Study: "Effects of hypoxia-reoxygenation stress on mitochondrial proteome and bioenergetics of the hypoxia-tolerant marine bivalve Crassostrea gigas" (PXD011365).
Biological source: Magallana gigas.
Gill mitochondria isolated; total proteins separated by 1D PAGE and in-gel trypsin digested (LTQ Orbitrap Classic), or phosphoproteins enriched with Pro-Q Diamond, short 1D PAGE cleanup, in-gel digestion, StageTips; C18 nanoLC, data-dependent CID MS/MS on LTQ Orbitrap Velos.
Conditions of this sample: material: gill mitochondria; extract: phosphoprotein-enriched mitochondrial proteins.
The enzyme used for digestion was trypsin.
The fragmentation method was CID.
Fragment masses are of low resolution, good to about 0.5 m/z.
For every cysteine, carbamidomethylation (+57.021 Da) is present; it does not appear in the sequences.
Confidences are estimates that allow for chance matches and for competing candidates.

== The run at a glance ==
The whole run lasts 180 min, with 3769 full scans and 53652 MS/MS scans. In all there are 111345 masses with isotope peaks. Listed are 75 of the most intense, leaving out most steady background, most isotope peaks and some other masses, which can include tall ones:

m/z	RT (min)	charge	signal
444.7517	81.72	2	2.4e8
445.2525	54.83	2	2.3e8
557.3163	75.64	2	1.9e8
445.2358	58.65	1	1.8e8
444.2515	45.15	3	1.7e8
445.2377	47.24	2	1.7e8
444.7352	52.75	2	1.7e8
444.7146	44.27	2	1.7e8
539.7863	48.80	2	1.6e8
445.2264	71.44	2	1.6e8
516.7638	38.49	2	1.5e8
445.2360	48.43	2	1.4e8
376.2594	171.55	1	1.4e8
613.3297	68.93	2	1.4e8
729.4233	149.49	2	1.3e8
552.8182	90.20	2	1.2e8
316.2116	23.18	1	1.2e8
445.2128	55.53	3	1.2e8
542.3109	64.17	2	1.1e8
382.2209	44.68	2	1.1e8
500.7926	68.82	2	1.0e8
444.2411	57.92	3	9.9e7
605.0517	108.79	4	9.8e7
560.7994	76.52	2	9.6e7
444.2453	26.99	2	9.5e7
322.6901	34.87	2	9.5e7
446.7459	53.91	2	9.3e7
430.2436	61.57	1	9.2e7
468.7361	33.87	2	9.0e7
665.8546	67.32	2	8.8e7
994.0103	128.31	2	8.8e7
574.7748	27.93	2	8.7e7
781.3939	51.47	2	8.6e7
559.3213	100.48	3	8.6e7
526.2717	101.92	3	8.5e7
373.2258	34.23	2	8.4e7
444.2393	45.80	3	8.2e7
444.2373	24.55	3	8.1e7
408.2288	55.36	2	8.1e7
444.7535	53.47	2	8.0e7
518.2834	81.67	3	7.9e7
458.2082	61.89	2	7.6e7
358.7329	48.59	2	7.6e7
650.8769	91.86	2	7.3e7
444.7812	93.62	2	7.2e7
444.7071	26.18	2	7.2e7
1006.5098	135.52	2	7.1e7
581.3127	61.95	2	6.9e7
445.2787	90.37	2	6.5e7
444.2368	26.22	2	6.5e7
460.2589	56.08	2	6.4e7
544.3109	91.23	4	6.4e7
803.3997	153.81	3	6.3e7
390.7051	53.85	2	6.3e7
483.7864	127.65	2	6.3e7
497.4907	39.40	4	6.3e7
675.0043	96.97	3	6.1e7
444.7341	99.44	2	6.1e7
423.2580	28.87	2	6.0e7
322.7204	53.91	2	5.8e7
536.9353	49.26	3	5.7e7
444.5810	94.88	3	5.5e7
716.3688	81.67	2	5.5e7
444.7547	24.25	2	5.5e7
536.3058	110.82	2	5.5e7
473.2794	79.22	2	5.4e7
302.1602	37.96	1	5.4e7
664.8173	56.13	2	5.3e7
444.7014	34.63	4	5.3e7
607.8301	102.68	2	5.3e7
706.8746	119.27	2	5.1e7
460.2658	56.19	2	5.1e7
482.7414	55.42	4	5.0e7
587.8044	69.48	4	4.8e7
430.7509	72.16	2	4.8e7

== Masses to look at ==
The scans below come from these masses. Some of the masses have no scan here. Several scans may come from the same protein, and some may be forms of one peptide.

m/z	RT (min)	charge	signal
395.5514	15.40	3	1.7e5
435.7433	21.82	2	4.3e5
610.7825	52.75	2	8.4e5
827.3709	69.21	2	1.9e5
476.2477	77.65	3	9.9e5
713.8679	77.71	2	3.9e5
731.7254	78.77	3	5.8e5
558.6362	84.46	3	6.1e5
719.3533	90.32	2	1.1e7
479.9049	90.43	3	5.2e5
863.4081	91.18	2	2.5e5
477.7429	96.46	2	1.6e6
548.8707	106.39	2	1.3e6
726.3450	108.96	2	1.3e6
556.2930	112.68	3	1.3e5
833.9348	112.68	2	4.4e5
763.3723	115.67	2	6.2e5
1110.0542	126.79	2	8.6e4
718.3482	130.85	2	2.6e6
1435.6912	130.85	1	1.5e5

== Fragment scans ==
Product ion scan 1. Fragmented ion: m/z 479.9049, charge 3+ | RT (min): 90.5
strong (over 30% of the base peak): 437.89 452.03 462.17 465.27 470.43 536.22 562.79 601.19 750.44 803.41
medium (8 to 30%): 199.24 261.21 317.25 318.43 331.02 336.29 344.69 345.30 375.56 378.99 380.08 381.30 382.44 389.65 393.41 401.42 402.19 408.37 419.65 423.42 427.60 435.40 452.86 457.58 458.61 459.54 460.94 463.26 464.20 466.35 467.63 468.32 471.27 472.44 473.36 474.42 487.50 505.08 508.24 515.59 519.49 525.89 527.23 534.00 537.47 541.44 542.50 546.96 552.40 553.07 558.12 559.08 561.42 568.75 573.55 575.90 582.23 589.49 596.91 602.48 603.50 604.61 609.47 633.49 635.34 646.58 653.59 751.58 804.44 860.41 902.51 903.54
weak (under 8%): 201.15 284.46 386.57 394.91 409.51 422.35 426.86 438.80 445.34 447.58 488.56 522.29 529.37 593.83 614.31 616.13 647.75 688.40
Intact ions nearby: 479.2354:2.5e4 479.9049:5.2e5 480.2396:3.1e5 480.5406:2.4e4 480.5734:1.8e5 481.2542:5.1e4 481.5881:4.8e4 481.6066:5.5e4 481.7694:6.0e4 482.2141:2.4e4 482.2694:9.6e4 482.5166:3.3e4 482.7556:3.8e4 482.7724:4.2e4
Fragment matches:
ion	m/z
y5	465.27
y6 +A	536.22
y7 +V	635.34
y7^2	318.43
y8 +D	750.44
b4	462.17
b6 +PE	688.40
b7 +D	803.41
b7^2	402.19
b8 +V	902.51
b8^2	452.03
b9^2 +A	487.50
y3 or b2	261.21
y12^2 or b11^2	589.49
b4 iso1	463.26
y5 iso1	466.35
y8 iso1	751.58
b7 iso1	804.44
Proposed peptide: IFSNPEDVAGFGGK
Assignment confidence: 99%
Protein: Microsomal glutathione S-transferase 1 (A0A8W8LAE1, Magallana gigas)

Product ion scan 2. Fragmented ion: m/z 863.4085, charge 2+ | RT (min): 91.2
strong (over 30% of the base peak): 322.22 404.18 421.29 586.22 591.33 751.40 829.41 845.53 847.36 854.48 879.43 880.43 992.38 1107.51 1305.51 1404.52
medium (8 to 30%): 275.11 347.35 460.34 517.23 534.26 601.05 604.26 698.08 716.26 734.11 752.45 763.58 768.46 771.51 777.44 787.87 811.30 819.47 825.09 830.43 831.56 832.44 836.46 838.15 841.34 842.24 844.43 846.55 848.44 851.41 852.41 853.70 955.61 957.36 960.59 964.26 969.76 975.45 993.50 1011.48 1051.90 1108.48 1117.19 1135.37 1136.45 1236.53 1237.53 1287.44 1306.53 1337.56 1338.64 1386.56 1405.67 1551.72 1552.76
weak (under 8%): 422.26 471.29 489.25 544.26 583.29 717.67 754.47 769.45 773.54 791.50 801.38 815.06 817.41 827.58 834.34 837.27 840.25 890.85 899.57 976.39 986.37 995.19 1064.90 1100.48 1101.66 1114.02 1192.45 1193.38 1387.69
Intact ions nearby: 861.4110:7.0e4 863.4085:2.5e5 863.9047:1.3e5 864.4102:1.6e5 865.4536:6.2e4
Fragment matches:
ion	m/z
y2 +FR	322.22
y3 +V	421.29
y4 +L	534.26
y5 +G	591.33
y6 +C	751.40
y7 +Q	879.43
y8 +I	992.38
y9 +D	1107.51
y10 +E	1236.53
y11 +T	1337.56
y13^2 +SE	777.44
b8	847.36
b10 +QC	1135.37
b11 +G	1192.45
b12 +L	1305.51
b13 +V	1404.52
b14 +F	1551.72
y3-NH3	404.18
y4-NH3	517.23
b7-H2O	716.26
b8-H2O	829.41
b9-H2O	957.36
b12-H2O	1287.44
b13-H2O	1386.56
b7 or y12^2	734.11
b9 or y8-NH3	975.45
precursor-H2O^2	854.48
y3 iso1	422.26
y6 iso1	752.45
b8-H2O iso1	830.43
b8 iso1	848.44
y7 iso1	880.43
y8 iso1	993.50
y9 iso1	1108.48
b10 iso1	1136.45
y10 iso1	1237.53
b12 iso1	1306.53
y11 iso1	1338.64
b13 iso1	1405.67
b14 iso1	1552.76
Proposed peptide: ATSETEDIQCGLVFR
Assignment confidence: 99%
Protein: NADPH:adrenodoxin oxidoreductase, mitochondrial (CGI_10019176, K1QKS3, Magallana gigas)

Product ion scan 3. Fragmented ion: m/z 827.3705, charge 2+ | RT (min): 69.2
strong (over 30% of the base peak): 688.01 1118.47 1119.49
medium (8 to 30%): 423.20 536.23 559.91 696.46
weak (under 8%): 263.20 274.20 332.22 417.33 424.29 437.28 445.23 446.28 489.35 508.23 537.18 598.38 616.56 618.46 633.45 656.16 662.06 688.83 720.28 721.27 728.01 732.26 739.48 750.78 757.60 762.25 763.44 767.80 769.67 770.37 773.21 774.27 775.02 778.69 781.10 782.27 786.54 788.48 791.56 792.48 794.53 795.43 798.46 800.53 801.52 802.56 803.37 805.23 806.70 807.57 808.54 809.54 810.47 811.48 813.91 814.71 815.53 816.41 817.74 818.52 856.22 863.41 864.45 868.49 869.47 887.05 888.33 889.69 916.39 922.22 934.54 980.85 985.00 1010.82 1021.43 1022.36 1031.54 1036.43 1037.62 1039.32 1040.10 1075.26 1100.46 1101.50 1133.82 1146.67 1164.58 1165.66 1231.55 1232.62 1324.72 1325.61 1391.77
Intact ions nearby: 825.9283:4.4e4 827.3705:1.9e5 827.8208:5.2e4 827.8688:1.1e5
Fragment matches:
ion	m/z
y5	618.46
y6 +N	732.26
y7 +M	863.41
y8 +A	934.54
y9 +S	1021.43
y10 +P	1118.47
y10^2	559.91
y11 +I	1231.55
y12^2 +C	696.46
b3 +YVC	423.20
b4 +I	536.23
b8	922.22
b7-H2O	773.21
a4	508.23
b3 iso1	424.29
b4 iso1	537.18
y7 iso1	864.45
y9 iso1	1022.36
y10 iso1	1119.49
y11 iso1	1232.62
Proposed peptide: YVCIPSAMNEGQER
Assignment confidence: 99%
Protein: Calpain catalytic domain-containing protein (A0A8W8M7F7, Magallana gigas)

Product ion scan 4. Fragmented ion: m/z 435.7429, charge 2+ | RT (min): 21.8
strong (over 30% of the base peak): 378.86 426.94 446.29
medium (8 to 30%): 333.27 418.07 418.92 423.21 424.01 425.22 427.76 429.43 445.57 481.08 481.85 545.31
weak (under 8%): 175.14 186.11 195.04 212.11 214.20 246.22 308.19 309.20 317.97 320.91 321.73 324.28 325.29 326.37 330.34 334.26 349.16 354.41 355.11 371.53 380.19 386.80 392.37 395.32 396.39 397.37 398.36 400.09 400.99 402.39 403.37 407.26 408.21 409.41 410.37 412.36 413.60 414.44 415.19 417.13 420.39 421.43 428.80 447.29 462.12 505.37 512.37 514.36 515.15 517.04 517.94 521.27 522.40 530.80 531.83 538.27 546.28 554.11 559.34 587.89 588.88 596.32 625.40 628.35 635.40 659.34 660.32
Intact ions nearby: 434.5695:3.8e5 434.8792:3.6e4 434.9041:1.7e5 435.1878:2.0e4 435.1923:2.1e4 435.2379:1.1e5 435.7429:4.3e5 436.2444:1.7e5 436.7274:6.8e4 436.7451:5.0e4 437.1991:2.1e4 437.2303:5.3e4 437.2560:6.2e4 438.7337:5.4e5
Fragment matches:
ion	m/z
y2 +AR	246.22
y3 +S	333.27
y4 +I	446.29
y5 +V	545.31
y6 +N	659.34
y7^2 +P	378.86
b2 +NP	212.11
b4 +NV	425.22
b5 +I	538.27
b2-NH3	195.04
b3-H2O	308.19
b4-H2O	407.26
b4-NH3	408.21
b5-NH3	521.27
precursor-H2O^2	426.94
b4-NH3 iso1	409.41
y4 iso1	447.29
b5-NH3 iso1	522.40
y5 iso1	546.28
y6 iso1	660.32
Proposed peptide: NPNVISAR
Assignment confidence: 99%
Protein: NADPH:adrenodoxin oxidoreductase, mitochondrial (CGI_10019176, K1QKS3, Magallana gigas)

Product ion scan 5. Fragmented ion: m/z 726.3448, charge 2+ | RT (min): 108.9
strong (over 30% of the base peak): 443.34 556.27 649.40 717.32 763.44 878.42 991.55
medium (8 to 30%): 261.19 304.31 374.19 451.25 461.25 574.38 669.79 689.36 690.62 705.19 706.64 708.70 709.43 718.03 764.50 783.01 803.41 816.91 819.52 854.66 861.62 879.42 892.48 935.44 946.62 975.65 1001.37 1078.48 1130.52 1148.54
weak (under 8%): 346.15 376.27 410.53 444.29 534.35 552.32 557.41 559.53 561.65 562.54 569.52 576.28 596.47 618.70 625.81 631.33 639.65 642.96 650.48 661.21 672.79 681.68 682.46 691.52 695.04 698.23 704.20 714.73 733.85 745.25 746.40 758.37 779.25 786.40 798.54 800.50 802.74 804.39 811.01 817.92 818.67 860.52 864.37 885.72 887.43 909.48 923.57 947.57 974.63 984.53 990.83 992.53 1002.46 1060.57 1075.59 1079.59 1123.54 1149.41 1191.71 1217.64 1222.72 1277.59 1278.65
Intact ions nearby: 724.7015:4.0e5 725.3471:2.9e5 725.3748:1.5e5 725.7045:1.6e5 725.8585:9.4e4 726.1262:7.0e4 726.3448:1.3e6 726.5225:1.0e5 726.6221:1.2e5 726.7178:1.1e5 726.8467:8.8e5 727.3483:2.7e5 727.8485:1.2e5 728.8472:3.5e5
Fragment matches:
ion	m/z
y2 +ER	304.31
y3 +F	451.25
y4 +T	552.32
y5 +P	649.40
y6 +N	763.44
y7 +D	878.42
y8 +L	991.55
y9 +S	1078.48
y10 +L	1191.71
y11^2 +M(+15.99)	669.79
b2 +(+42.01)-AM(+15.99)	261.19
b3 +L	374.19
b4 +S	461.25
b5 +L	574.38
b6 +D	689.36
b7 +N	803.41
b9 +PT	1001.37
b10 +F	1148.54
b11 +E	1277.59
y4-H2O	534.35
y5-H2O	631.33
y7-H2O	860.52
y9-H2O	1060.57
b4-H2O	443.34
b5-H2O	556.27
b7-NH3	786.40
b9-NH3	984.53
b10-H2O	1130.52
a3	346.15
precursor-H2O^2	717.32
b4-H2O iso1	444.29
b5-H2O iso1	557.41
y5 iso1	650.48
y6 iso1	764.50
b7 iso1	804.39
y7 iso1	879.42
y8 iso1	992.53
b9 iso1	1002.46
y9 iso1	1079.59
b10 iso1	1149.41
b11 iso1	1278.65
Proposed peptide: (+42.01)-AM(+15.99)LSLDNPTFER
Assignment confidence: 99%
Protein: Microsomal glutathione S-transferase 1 (A0A8W8LAE1, Magallana gigas)

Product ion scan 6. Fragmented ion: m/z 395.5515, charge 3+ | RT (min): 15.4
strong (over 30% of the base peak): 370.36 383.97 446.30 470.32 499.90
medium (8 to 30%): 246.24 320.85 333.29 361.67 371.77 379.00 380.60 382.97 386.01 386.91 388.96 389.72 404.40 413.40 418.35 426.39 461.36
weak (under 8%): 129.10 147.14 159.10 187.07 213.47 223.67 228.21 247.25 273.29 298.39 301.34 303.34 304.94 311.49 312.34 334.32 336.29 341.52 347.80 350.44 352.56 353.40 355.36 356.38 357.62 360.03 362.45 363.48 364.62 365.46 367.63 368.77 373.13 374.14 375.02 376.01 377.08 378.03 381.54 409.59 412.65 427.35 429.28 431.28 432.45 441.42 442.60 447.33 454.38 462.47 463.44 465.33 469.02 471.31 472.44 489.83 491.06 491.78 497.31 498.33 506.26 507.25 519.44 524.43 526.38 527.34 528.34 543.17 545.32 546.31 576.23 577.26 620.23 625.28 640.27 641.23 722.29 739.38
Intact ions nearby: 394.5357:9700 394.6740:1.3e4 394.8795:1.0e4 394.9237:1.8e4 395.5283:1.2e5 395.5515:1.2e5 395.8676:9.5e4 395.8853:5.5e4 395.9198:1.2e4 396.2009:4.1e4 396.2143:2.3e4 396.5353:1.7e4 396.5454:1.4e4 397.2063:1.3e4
Compared with scan 4, the neutral mass is about 314.16 Da heavier. Recurring here: scan 4's y2, y3, y4, y5 and y7^2. Shifted by that mass: scan 4's b2 to 526.38 (b5 here).
Fragment matches:
ion	m/z
y2 +AR	246.24
y3 +S	333.29
y4 +I	446.30
y5 +V	545.32
y7^2 +PN	379.00
y9^2 +KN	499.90
b2 +GE	187.07
b5 +KNP	526.38
b6 +N	640.27
b6^2	320.85
b7^2 +V	370.36
b9^2 +IS	470.32
b9-H2O^2	461.36
precursor-H2O^3	389.72
y4 iso1	447.33
y5 iso1	546.31
b6 iso1	641.23
Proposed peptide: GEKNPNVISAR
Assignment confidence: 99%
Protein: NADPH:adrenodoxin oxidoreductase, mitochondrial (CGI_10019176, K1QKS3, Magallana gigas)

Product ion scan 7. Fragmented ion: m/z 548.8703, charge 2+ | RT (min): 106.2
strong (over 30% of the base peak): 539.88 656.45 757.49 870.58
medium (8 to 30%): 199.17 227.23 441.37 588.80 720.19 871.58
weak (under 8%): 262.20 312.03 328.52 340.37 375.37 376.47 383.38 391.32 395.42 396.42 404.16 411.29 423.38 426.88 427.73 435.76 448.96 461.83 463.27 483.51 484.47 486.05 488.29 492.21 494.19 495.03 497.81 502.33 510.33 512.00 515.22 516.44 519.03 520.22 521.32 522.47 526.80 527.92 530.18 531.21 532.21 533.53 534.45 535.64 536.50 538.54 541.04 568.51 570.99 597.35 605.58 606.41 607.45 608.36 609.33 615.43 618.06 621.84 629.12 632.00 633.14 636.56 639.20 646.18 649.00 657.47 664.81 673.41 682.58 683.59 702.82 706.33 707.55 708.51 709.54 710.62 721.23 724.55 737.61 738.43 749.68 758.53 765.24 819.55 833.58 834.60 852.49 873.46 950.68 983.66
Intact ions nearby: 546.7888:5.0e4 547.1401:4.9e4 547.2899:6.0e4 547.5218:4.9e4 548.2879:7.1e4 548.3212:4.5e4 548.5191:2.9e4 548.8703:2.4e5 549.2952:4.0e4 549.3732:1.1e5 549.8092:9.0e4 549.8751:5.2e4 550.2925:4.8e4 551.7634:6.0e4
Fragment matches:
ion	m/z
y6	656.45
y7 +T	757.49
y8 +L	870.58
y9 +L	983.66
b2 +IL	227.23
b3 +L	340.37
b4 +T	441.37
b5 +P	538.54
b7 +IS	738.43
b9 +VL	950.68
b4-H2O	423.38
a2	199.17
precursor-H2O^2	539.88
y6 iso1	657.47
y7 iso1	758.53
y8 iso1	871.58
Proposed peptide: ILLTPISVLK
Assignment confidence: 99%
Protein: NADPH:adrenodoxin oxidoreductase, mitochondrial (CGI_10019176, K1QKS3, Magallana gigas)

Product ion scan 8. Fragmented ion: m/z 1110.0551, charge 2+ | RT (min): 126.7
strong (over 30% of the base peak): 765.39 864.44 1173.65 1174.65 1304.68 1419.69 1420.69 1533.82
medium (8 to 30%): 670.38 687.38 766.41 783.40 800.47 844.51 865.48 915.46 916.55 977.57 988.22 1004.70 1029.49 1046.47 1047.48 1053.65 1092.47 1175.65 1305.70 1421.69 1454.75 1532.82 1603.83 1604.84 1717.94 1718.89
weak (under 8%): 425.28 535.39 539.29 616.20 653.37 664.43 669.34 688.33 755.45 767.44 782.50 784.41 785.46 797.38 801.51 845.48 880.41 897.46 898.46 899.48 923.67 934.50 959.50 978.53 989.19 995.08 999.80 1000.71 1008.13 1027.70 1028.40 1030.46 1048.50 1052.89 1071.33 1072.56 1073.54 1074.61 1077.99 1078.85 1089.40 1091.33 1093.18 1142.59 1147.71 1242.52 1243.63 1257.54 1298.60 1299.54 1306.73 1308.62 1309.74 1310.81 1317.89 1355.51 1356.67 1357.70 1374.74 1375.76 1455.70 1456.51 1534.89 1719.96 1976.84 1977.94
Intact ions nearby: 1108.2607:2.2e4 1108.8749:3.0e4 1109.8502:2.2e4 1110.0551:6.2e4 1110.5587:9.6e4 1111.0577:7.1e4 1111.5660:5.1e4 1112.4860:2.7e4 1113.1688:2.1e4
Fragment matches:
ion	m/z
y4	535.39
y5 +E	664.43
y6 +T	765.39
y7 +V	864.44
y8 +I	977.57
y10 +PV	1173.65
y11 +M	1304.68
y12 +D	1419.69
y13 +L	1532.82
y14 +A	1603.83
y15 +N	1717.94
y17^2 +GA	923.67
y18^2 +E	988.22
b6	616.20
b7 +A	687.38
b8 +L	800.47
b9 +D	915.46
b10 +M	1046.47
b12 +PV	1242.52
b14 +IV	1454.75
y8-H2O	959.50
b7-H2O	669.34
b7-NH3	670.38
b8-H2O	782.50
b8-NH3	783.40
b9-H2O	897.46
b9-NH3	898.46
b10-H2O	1028.40
b10-NH3	1029.49
b7 iso1	688.33
y6 iso1	766.41
b8-NH3 iso1	784.41
b8 iso1	801.51
y7 iso1	865.48
b9-NH3 iso1	899.48
y8 iso1	978.53
b10-NH3 iso1	1030.46
b10 iso1	1047.48
y10 iso1	1174.65
b12 iso1	1243.63
y11 iso1	1305.70
y12 iso1	1420.69
b14 iso1	1455.70
y14 iso1	1604.84
y15 iso1	1718.89
Proposed peptide: MLEGANALDMPVIVTEQYPK
Assignment confidence: 99%
Protein: Isochorismatase domain-containing protein 2, mitochondrial (CGI_10003157, K1PJT0, Magallana gigas)

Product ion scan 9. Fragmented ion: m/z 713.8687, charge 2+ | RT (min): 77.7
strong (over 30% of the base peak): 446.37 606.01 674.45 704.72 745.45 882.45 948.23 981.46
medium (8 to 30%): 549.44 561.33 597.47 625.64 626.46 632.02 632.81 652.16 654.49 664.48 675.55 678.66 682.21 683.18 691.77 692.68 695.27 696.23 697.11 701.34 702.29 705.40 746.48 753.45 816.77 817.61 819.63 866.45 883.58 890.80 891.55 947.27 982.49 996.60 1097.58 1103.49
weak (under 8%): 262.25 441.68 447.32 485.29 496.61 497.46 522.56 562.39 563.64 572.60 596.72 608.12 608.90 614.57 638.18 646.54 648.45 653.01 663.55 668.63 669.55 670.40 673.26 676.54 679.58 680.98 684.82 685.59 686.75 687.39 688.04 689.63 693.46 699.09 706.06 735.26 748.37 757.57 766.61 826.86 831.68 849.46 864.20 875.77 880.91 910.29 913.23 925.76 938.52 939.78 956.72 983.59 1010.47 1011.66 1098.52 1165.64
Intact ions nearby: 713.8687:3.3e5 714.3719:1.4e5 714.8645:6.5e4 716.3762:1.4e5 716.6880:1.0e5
Fragment matches:
ion	m/z
y2 +SR	262.25
y4 +AL	446.37
y5 +D	561.33
y6 +L	674.45
y7 +A	745.45
y8 +H	882.45
y9 +Q	1010.47
y10 +S	1097.58
y10^2	549.44
y11^2 +I	606.01
b6	682.21
b7 +A	753.45
b8 +L	866.45
b9 +D	981.46
b11 +AL	1165.64
b7-H2O	735.26
b8-NH3	849.46
precursor-H2O^2	704.72
y4 iso1	447.32
y5 iso1	562.39
y6 iso1	675.55
b6 iso1	683.18
y7 iso1	746.48
y8 iso1	883.58
b9 iso1	982.49
y9 iso1	1011.66
y10 iso1	1098.52
Proposed peptide: TDISQHALDALSR
Assignment confidence: 99%
Protein: NADPH:adrenodoxin oxidoreductase, mitochondrial (CGI_10019176, K1QKS3, Magallana gigas)

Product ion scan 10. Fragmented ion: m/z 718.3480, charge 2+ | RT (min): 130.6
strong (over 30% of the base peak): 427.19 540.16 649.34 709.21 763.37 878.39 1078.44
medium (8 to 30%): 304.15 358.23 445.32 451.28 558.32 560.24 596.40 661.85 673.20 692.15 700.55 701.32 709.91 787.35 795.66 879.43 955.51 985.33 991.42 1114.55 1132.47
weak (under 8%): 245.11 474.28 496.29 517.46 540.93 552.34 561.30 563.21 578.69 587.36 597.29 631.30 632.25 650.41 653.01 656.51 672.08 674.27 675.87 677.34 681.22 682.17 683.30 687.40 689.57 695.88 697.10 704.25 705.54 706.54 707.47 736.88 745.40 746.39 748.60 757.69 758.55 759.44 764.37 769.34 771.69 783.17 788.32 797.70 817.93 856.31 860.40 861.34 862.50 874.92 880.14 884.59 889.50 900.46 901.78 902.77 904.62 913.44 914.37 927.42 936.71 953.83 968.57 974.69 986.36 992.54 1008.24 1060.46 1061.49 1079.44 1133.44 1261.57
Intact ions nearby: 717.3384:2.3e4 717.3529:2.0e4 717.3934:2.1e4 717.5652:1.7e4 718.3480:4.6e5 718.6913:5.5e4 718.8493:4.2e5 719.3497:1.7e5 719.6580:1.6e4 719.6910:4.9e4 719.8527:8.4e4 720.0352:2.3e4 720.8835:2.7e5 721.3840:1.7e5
Against scan 5, the neutral mass is about 15.99 Da lighter. Shared peaks include that scan's y2, y3, y4, y5, y6, y7, y8 and y9. Moved by the same mass: that scan's b2 to 245.11, b3 to 358.23, b4 to 445.32, b5 to 558.32, b6 to 673.20.
Fragment matches:
ion	m/z
y2 +ER	304.15
y3 +F	451.28
y4 +T	552.34
y5 +P	649.34
y6 +N	763.37
y7 +D	878.39
y8 +L	991.42
y9 +S	1078.44
y10^2 +L	596.40
y11^2 +M	661.85
b2 +(+42.01)-AM	245.11
b3 +L	358.23
b4 +S	445.32
b5 +L	558.32
b6 +D	673.20
b7 +N	787.35
b9 +PT	985.33
b10 +F	1132.47
b11 +E	1261.57
y5-H2O	631.30
y6-H2O	745.40
y7-H2O	860.40
y7-NH3	861.34
y9-H2O	1060.46
b4-H2O	427.19
b7-H2O	769.34
b10-H2O	1114.55
y9^2 or b5-H2O	540.16
precursor-H2O^2	709.21
y5 iso1	650.41
b6 iso1	674.27
y6 iso1	764.37
b7 iso1	788.32
y7-NH3 iso1	862.50
y7 iso1	879.43
b9 iso1	986.36
y8 iso1	992.54
y9 iso1	1079.44
b10 iso1	1133.44
Proposed peptide: (+42.01)-AMLSLDNPTFER
Assignment confidence: 99%
Protein: Microsomal glutathione S-transferase 1 (A0A8W8LAE1, Magallana gigas)

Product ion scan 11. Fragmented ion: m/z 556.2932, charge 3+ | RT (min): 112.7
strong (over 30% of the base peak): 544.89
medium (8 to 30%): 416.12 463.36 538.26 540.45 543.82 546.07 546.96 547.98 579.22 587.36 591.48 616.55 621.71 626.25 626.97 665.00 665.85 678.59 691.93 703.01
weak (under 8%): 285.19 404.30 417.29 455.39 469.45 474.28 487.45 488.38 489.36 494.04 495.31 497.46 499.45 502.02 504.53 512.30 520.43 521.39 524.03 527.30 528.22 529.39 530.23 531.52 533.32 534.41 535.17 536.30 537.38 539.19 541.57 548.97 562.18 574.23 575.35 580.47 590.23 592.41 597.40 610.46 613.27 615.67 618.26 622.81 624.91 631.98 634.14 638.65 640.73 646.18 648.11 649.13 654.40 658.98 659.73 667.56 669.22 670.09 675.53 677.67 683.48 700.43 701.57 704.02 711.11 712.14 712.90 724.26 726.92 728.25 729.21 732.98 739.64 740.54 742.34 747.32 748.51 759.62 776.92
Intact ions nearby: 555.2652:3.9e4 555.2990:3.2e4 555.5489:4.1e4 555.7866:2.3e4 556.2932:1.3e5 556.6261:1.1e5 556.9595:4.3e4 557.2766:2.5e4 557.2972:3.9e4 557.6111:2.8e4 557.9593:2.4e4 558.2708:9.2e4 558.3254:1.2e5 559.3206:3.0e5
Fragment matches:
ion	m/z
y4	474.28
y5 +I	587.36
y6 +I	700.43
y8^2 +PQ	463.36
y9^2 +Y	544.89
y10^2 +Y	626.25
y11^2 +M	691.93
b4	416.12
b5 +Y	579.22
b6 +Y	742.34
y6 iso1	701.57
Proposed peptide: GNIMYYPQIIEVAR
Assignment confidence: 99%
Protein: Isochorismatase domain-containing protein 2, mitochondrial (CGI_10003157, K1PJT0, Magallana gigas)

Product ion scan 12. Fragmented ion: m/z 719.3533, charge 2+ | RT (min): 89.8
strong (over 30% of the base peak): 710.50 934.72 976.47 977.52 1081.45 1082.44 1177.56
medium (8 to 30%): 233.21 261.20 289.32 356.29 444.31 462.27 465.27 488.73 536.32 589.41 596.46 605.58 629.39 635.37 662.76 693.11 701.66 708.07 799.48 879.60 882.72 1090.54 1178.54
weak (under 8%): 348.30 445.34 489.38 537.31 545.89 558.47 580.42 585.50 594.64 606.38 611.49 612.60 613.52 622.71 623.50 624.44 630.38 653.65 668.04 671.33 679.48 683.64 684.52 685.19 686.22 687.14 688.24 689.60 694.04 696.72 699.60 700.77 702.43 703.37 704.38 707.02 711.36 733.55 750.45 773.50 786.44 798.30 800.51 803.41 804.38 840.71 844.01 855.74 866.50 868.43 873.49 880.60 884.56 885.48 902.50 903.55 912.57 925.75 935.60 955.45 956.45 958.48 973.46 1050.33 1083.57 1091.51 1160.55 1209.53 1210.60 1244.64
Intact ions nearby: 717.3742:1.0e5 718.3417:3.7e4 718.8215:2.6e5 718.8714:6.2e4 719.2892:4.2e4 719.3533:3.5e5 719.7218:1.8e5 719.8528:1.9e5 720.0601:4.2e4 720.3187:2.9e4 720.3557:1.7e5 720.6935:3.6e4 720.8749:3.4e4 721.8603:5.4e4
The same neutral mass as scan 1, at another charge. Shared peaks include that scan's b4, b7, b8, y5, y6, y7 and y8.
Fragment matches:
ion	m/z
y5	465.27
y6 +A	536.32
y7 +V	635.37
y8 +D	750.45
y9 +E	879.60
y10 +P	976.47
y10^2	488.73
y11 +N	1090.54
y12 +S	1177.56
y12^2	589.41
y13^2 +F	662.76
b3 +IFS	348.30
b4 +N	462.27
b7 +PED	803.41
b8 +V	902.50
b9 +A	973.46
y10-H2O	958.48
b4-H2O	444.31
b6-NH3	671.33
b7-NH3	786.44
b8-NH3	885.48
b9-H2O	955.45
b9-NH3	956.45
a2	233.21
y3 or b2	261.20
precursor-H2O^2	710.50
y6 iso1	537.31
b7 iso1	804.38
y9 iso1	880.60
b8 iso1	903.55
y10 iso1	977.52
y11 iso1	1091.51
y12 iso1	1178.54
Proposed peptide: IFSNPEDVAGFGGK
Assignment confidence: 99%
Protein: Microsomal glutathione S-transferase 1 (A0A8W8LAE1, Magallana gigas)

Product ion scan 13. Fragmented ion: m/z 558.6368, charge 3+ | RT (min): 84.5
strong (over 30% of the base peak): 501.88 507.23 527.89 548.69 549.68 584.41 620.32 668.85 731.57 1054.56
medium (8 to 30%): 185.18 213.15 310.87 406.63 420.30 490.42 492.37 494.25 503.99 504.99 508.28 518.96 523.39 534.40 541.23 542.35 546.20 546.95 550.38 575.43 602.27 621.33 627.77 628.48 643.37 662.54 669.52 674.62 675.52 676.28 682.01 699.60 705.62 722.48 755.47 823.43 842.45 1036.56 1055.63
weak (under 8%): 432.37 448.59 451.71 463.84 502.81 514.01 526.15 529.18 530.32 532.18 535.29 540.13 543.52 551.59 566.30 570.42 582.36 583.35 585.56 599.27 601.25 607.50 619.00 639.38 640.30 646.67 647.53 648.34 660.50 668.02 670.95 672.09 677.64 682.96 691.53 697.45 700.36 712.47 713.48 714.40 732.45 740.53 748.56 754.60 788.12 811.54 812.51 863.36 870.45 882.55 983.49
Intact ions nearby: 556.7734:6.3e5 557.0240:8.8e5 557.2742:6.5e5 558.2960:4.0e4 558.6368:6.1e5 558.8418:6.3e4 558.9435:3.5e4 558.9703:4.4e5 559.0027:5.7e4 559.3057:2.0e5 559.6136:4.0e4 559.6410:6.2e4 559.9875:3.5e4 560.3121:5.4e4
Fragment matches:
ion	m/z
y4	420.30
y5 +S	507.23
y6 +I	620.32
y6^2	310.87
y9 +DGA	863.36
y9^2	432.37
y14^2	731.57
b2 +VI	213.15
b7	811.54
b8^2 +D	463.84
b9 +G	983.49
b9^2	492.37
b10 +A	1054.56
b10^2	527.89
b11^2 +I	584.41
b12^2 +S	627.77
y14-H2O^2	722.48
b10-H2O	1036.56
b10-H2O^2	518.96
b11-H2O^2	575.43
b13-H2O^2	662.54
b15-H2O^2	755.47
a2	185.18
y5 iso1	508.28
y6 iso1	621.33
b10 iso1	1055.63
Proposed peptide: VILKDIEDGAISSEGK
Assignment confidence: 99%
Protein: NADPH:adrenodoxin oxidoreductase, mitochondrial (CGI_10019176, K1QKS3, Magallana gigas)

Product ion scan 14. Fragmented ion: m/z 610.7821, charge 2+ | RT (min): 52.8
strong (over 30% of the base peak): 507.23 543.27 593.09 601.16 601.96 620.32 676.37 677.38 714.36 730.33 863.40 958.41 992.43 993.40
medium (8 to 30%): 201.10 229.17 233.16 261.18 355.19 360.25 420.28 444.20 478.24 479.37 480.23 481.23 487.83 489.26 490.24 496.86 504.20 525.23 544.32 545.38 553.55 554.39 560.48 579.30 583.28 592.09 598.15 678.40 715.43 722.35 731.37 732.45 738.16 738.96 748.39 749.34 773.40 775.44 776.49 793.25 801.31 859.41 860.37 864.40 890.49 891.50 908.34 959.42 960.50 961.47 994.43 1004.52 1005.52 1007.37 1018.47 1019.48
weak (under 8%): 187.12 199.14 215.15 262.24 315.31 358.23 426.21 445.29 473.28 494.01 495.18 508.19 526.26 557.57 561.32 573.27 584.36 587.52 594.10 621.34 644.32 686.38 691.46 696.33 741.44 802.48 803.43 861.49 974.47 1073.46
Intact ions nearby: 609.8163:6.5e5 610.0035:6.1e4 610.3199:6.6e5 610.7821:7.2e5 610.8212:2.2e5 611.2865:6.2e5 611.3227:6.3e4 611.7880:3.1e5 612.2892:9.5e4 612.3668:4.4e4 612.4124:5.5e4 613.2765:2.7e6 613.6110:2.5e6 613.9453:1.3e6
Against scan 13, this peptide measures about 453.34 Da lighter. Recurring here: that scan's y4, y5, y6 and y9. Shifted by that mass: that scan's b7 to 358.23 (b3 here), b10 to 601.16 (b6 here).
Fragment matches:
ion	m/z
y4	420.28
y5 +S	507.23
y6 +I	620.32
y7 +A	691.46
y8 +G	748.39
y9 +D	863.40
y10 +E	992.43
y10^2	496.86
b2 +DI	229.17
b3 +E	358.23
b4 +D	473.28
b6 +GA	601.16
b7 +I	714.36
b8 +S	801.31
y2-NH3	187.12
y5-H2O	489.26
y10-H2O	974.47
b6-H2O	583.28
b7-H2O	696.33
a2	201.10
a6	573.27
a7	686.38
a8	773.40
y5 iso1	508.19
y6 iso1	621.34
b7 iso1	715.43
y8 iso1	749.34
b8 iso1	802.48
y9 iso1	864.40
y10 iso1	993.40
Proposed peptide: DIEDGAISSEGK
Assignment confidence: 90%
Protein: NADPH:adrenodoxin oxidoreductase, mitochondrial (CGI_10019176, K1QKS3, Magallana gigas)

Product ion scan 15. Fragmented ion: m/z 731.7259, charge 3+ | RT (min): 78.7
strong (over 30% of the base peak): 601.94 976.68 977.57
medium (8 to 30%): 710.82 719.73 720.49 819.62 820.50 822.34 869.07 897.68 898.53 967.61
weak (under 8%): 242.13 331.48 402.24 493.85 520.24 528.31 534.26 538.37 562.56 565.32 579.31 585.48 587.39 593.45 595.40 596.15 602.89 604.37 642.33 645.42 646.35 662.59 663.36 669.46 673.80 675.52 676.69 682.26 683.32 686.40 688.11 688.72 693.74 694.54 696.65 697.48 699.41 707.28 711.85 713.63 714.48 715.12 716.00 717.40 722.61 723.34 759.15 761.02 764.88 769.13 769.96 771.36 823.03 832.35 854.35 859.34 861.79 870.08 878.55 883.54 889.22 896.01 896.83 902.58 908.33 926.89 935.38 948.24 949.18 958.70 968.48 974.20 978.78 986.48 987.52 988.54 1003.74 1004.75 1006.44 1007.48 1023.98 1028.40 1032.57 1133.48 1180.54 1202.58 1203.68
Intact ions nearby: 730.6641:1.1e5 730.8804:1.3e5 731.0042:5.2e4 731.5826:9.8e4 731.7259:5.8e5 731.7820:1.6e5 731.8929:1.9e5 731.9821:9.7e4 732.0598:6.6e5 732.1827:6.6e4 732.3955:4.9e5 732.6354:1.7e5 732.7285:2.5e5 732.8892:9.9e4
Fragment matches:
ion	m/z
y10	986.48
y11^2 +H	562.56
y13^2 +SL	662.59
y14^2 +N	719.73
y15^2 +V	769.13
y16^2 +T	819.62
y17^2 +V	869.07
y18^2 +G	897.68
y19^2 +T	948.24
y20^2 +G	976.68
b2 +LQ	242.13
b12^2	604.37
y20-H2O^2	967.61
b6-H2O	538.37
y14-NH3^2 or y14-H2O^2	710.82
y10 iso1	987.52
Proposed peptide: LQGTGVTVNSLHPGSVATELGR
Assignment confidence: 99%
Protein: Retinol dehydrogenase 12 (CGI_10022993, K1QXA1, Magallana gigas)

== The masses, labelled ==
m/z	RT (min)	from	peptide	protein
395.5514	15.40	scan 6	GEKNPNVISAR	NADPH:adrenodoxin oxidoreductase, mitochondrial (K1QKS3)
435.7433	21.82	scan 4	NPNVISAR	NADPH:adrenodoxin oxidoreductase, mitochondrial (K1QKS3)
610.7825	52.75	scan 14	DIEDGAISSEGK	NADPH:adrenodoxin oxidoreductase, mitochondrial (K1QKS3)
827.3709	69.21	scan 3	YVCIPSAMNEGQER	Calpain catalytic domain-containing protein (A0A8W8M7F7)
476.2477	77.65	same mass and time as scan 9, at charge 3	TDISQHALDALSR	NADPH:adrenodoxin oxidoreductase, mitochondrial (K1QKS3)
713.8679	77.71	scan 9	TDISQHALDALSR	NADPH:adrenodoxin oxidoreductase, mitochondrial (K1QKS3)
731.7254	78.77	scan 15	LQGTGVTVNSLHPGSVATELGR	Retinol dehydrogenase 12 (K1QXA1)
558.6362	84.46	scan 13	VILKDIEDGAISSEGK	NADPH:adrenodoxin oxidoreductase, mitochondrial (K1QKS3)
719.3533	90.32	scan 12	IFSNPEDVAGFGGK	Microsomal glutathione S-transferase 1 (A0A8W8LAE1)
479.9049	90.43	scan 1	IFSNPEDVAGFGGK	Microsomal glutathione S-transferase 1 (A0A8W8LAE1)
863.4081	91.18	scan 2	ATSETEDIQCGLVFR	NADPH:adrenodoxin oxidoreductase, mitochondrial (K1QKS3)
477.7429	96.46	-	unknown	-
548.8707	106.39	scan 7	ILLTPISVLK	NADPH:adrenodoxin oxidoreductase, mitochondrial (K1QKS3)
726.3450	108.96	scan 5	(+42.01)-AM(+15.99)LSLDNPTFER	Microsomal glutathione S-transferase 1 (A0A8W8LAE1)
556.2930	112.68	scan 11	GNIMYYPQIIEVAR	Isochorismatase domain-containing protein 2, mitochondrial (K1PJT0)
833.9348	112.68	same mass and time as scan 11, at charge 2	GNIMYYPQIIEVAR	Isochorismatase domain-containing protein 2, mitochondrial (K1PJT0)
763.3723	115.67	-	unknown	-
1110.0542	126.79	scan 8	MLEGANALDMPVIVTEQYPK	Isochorismatase domain-containing protein 2, mitochondrial (K1PJT0)
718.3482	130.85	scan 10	(+42.01)-AMLSLDNPTFER	Microsomal glutathione S-transferase 1 (A0A8W8LAE1)
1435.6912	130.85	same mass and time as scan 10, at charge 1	(+42.01)-AMLSLDNPTFER	Microsomal glutathione S-transferase 1 (A0A8W8LAE1)

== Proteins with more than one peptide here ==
- Scans 1, 5, 10 and 12: 2 peptides of Microsomal glutathione S-transferase 1 (A0A8W8LAE1, Magallana gigas). These scans cover residues 2-13 and 41-54 of its 147 residues.
- Scans 2, 4, 6, 7, 9, 13 and 14: 7 peptides of NADPH:adrenodoxin oxidoreductase, mitochondrial (CGI_10019176, K1QKS3, Magallana gigas). These scans cover residues 120-130, 169-178, 180-192, 332-346 and 408-423 of its 490 residues.
- Scans 8 and 11: 2 peptides of Isochorismatase domain-containing protein 2, mitochondrial (CGI_10003157, K1PJT0, Magallana gigas). These scans cover residues 29-42 and 44-63 of its 204 residues.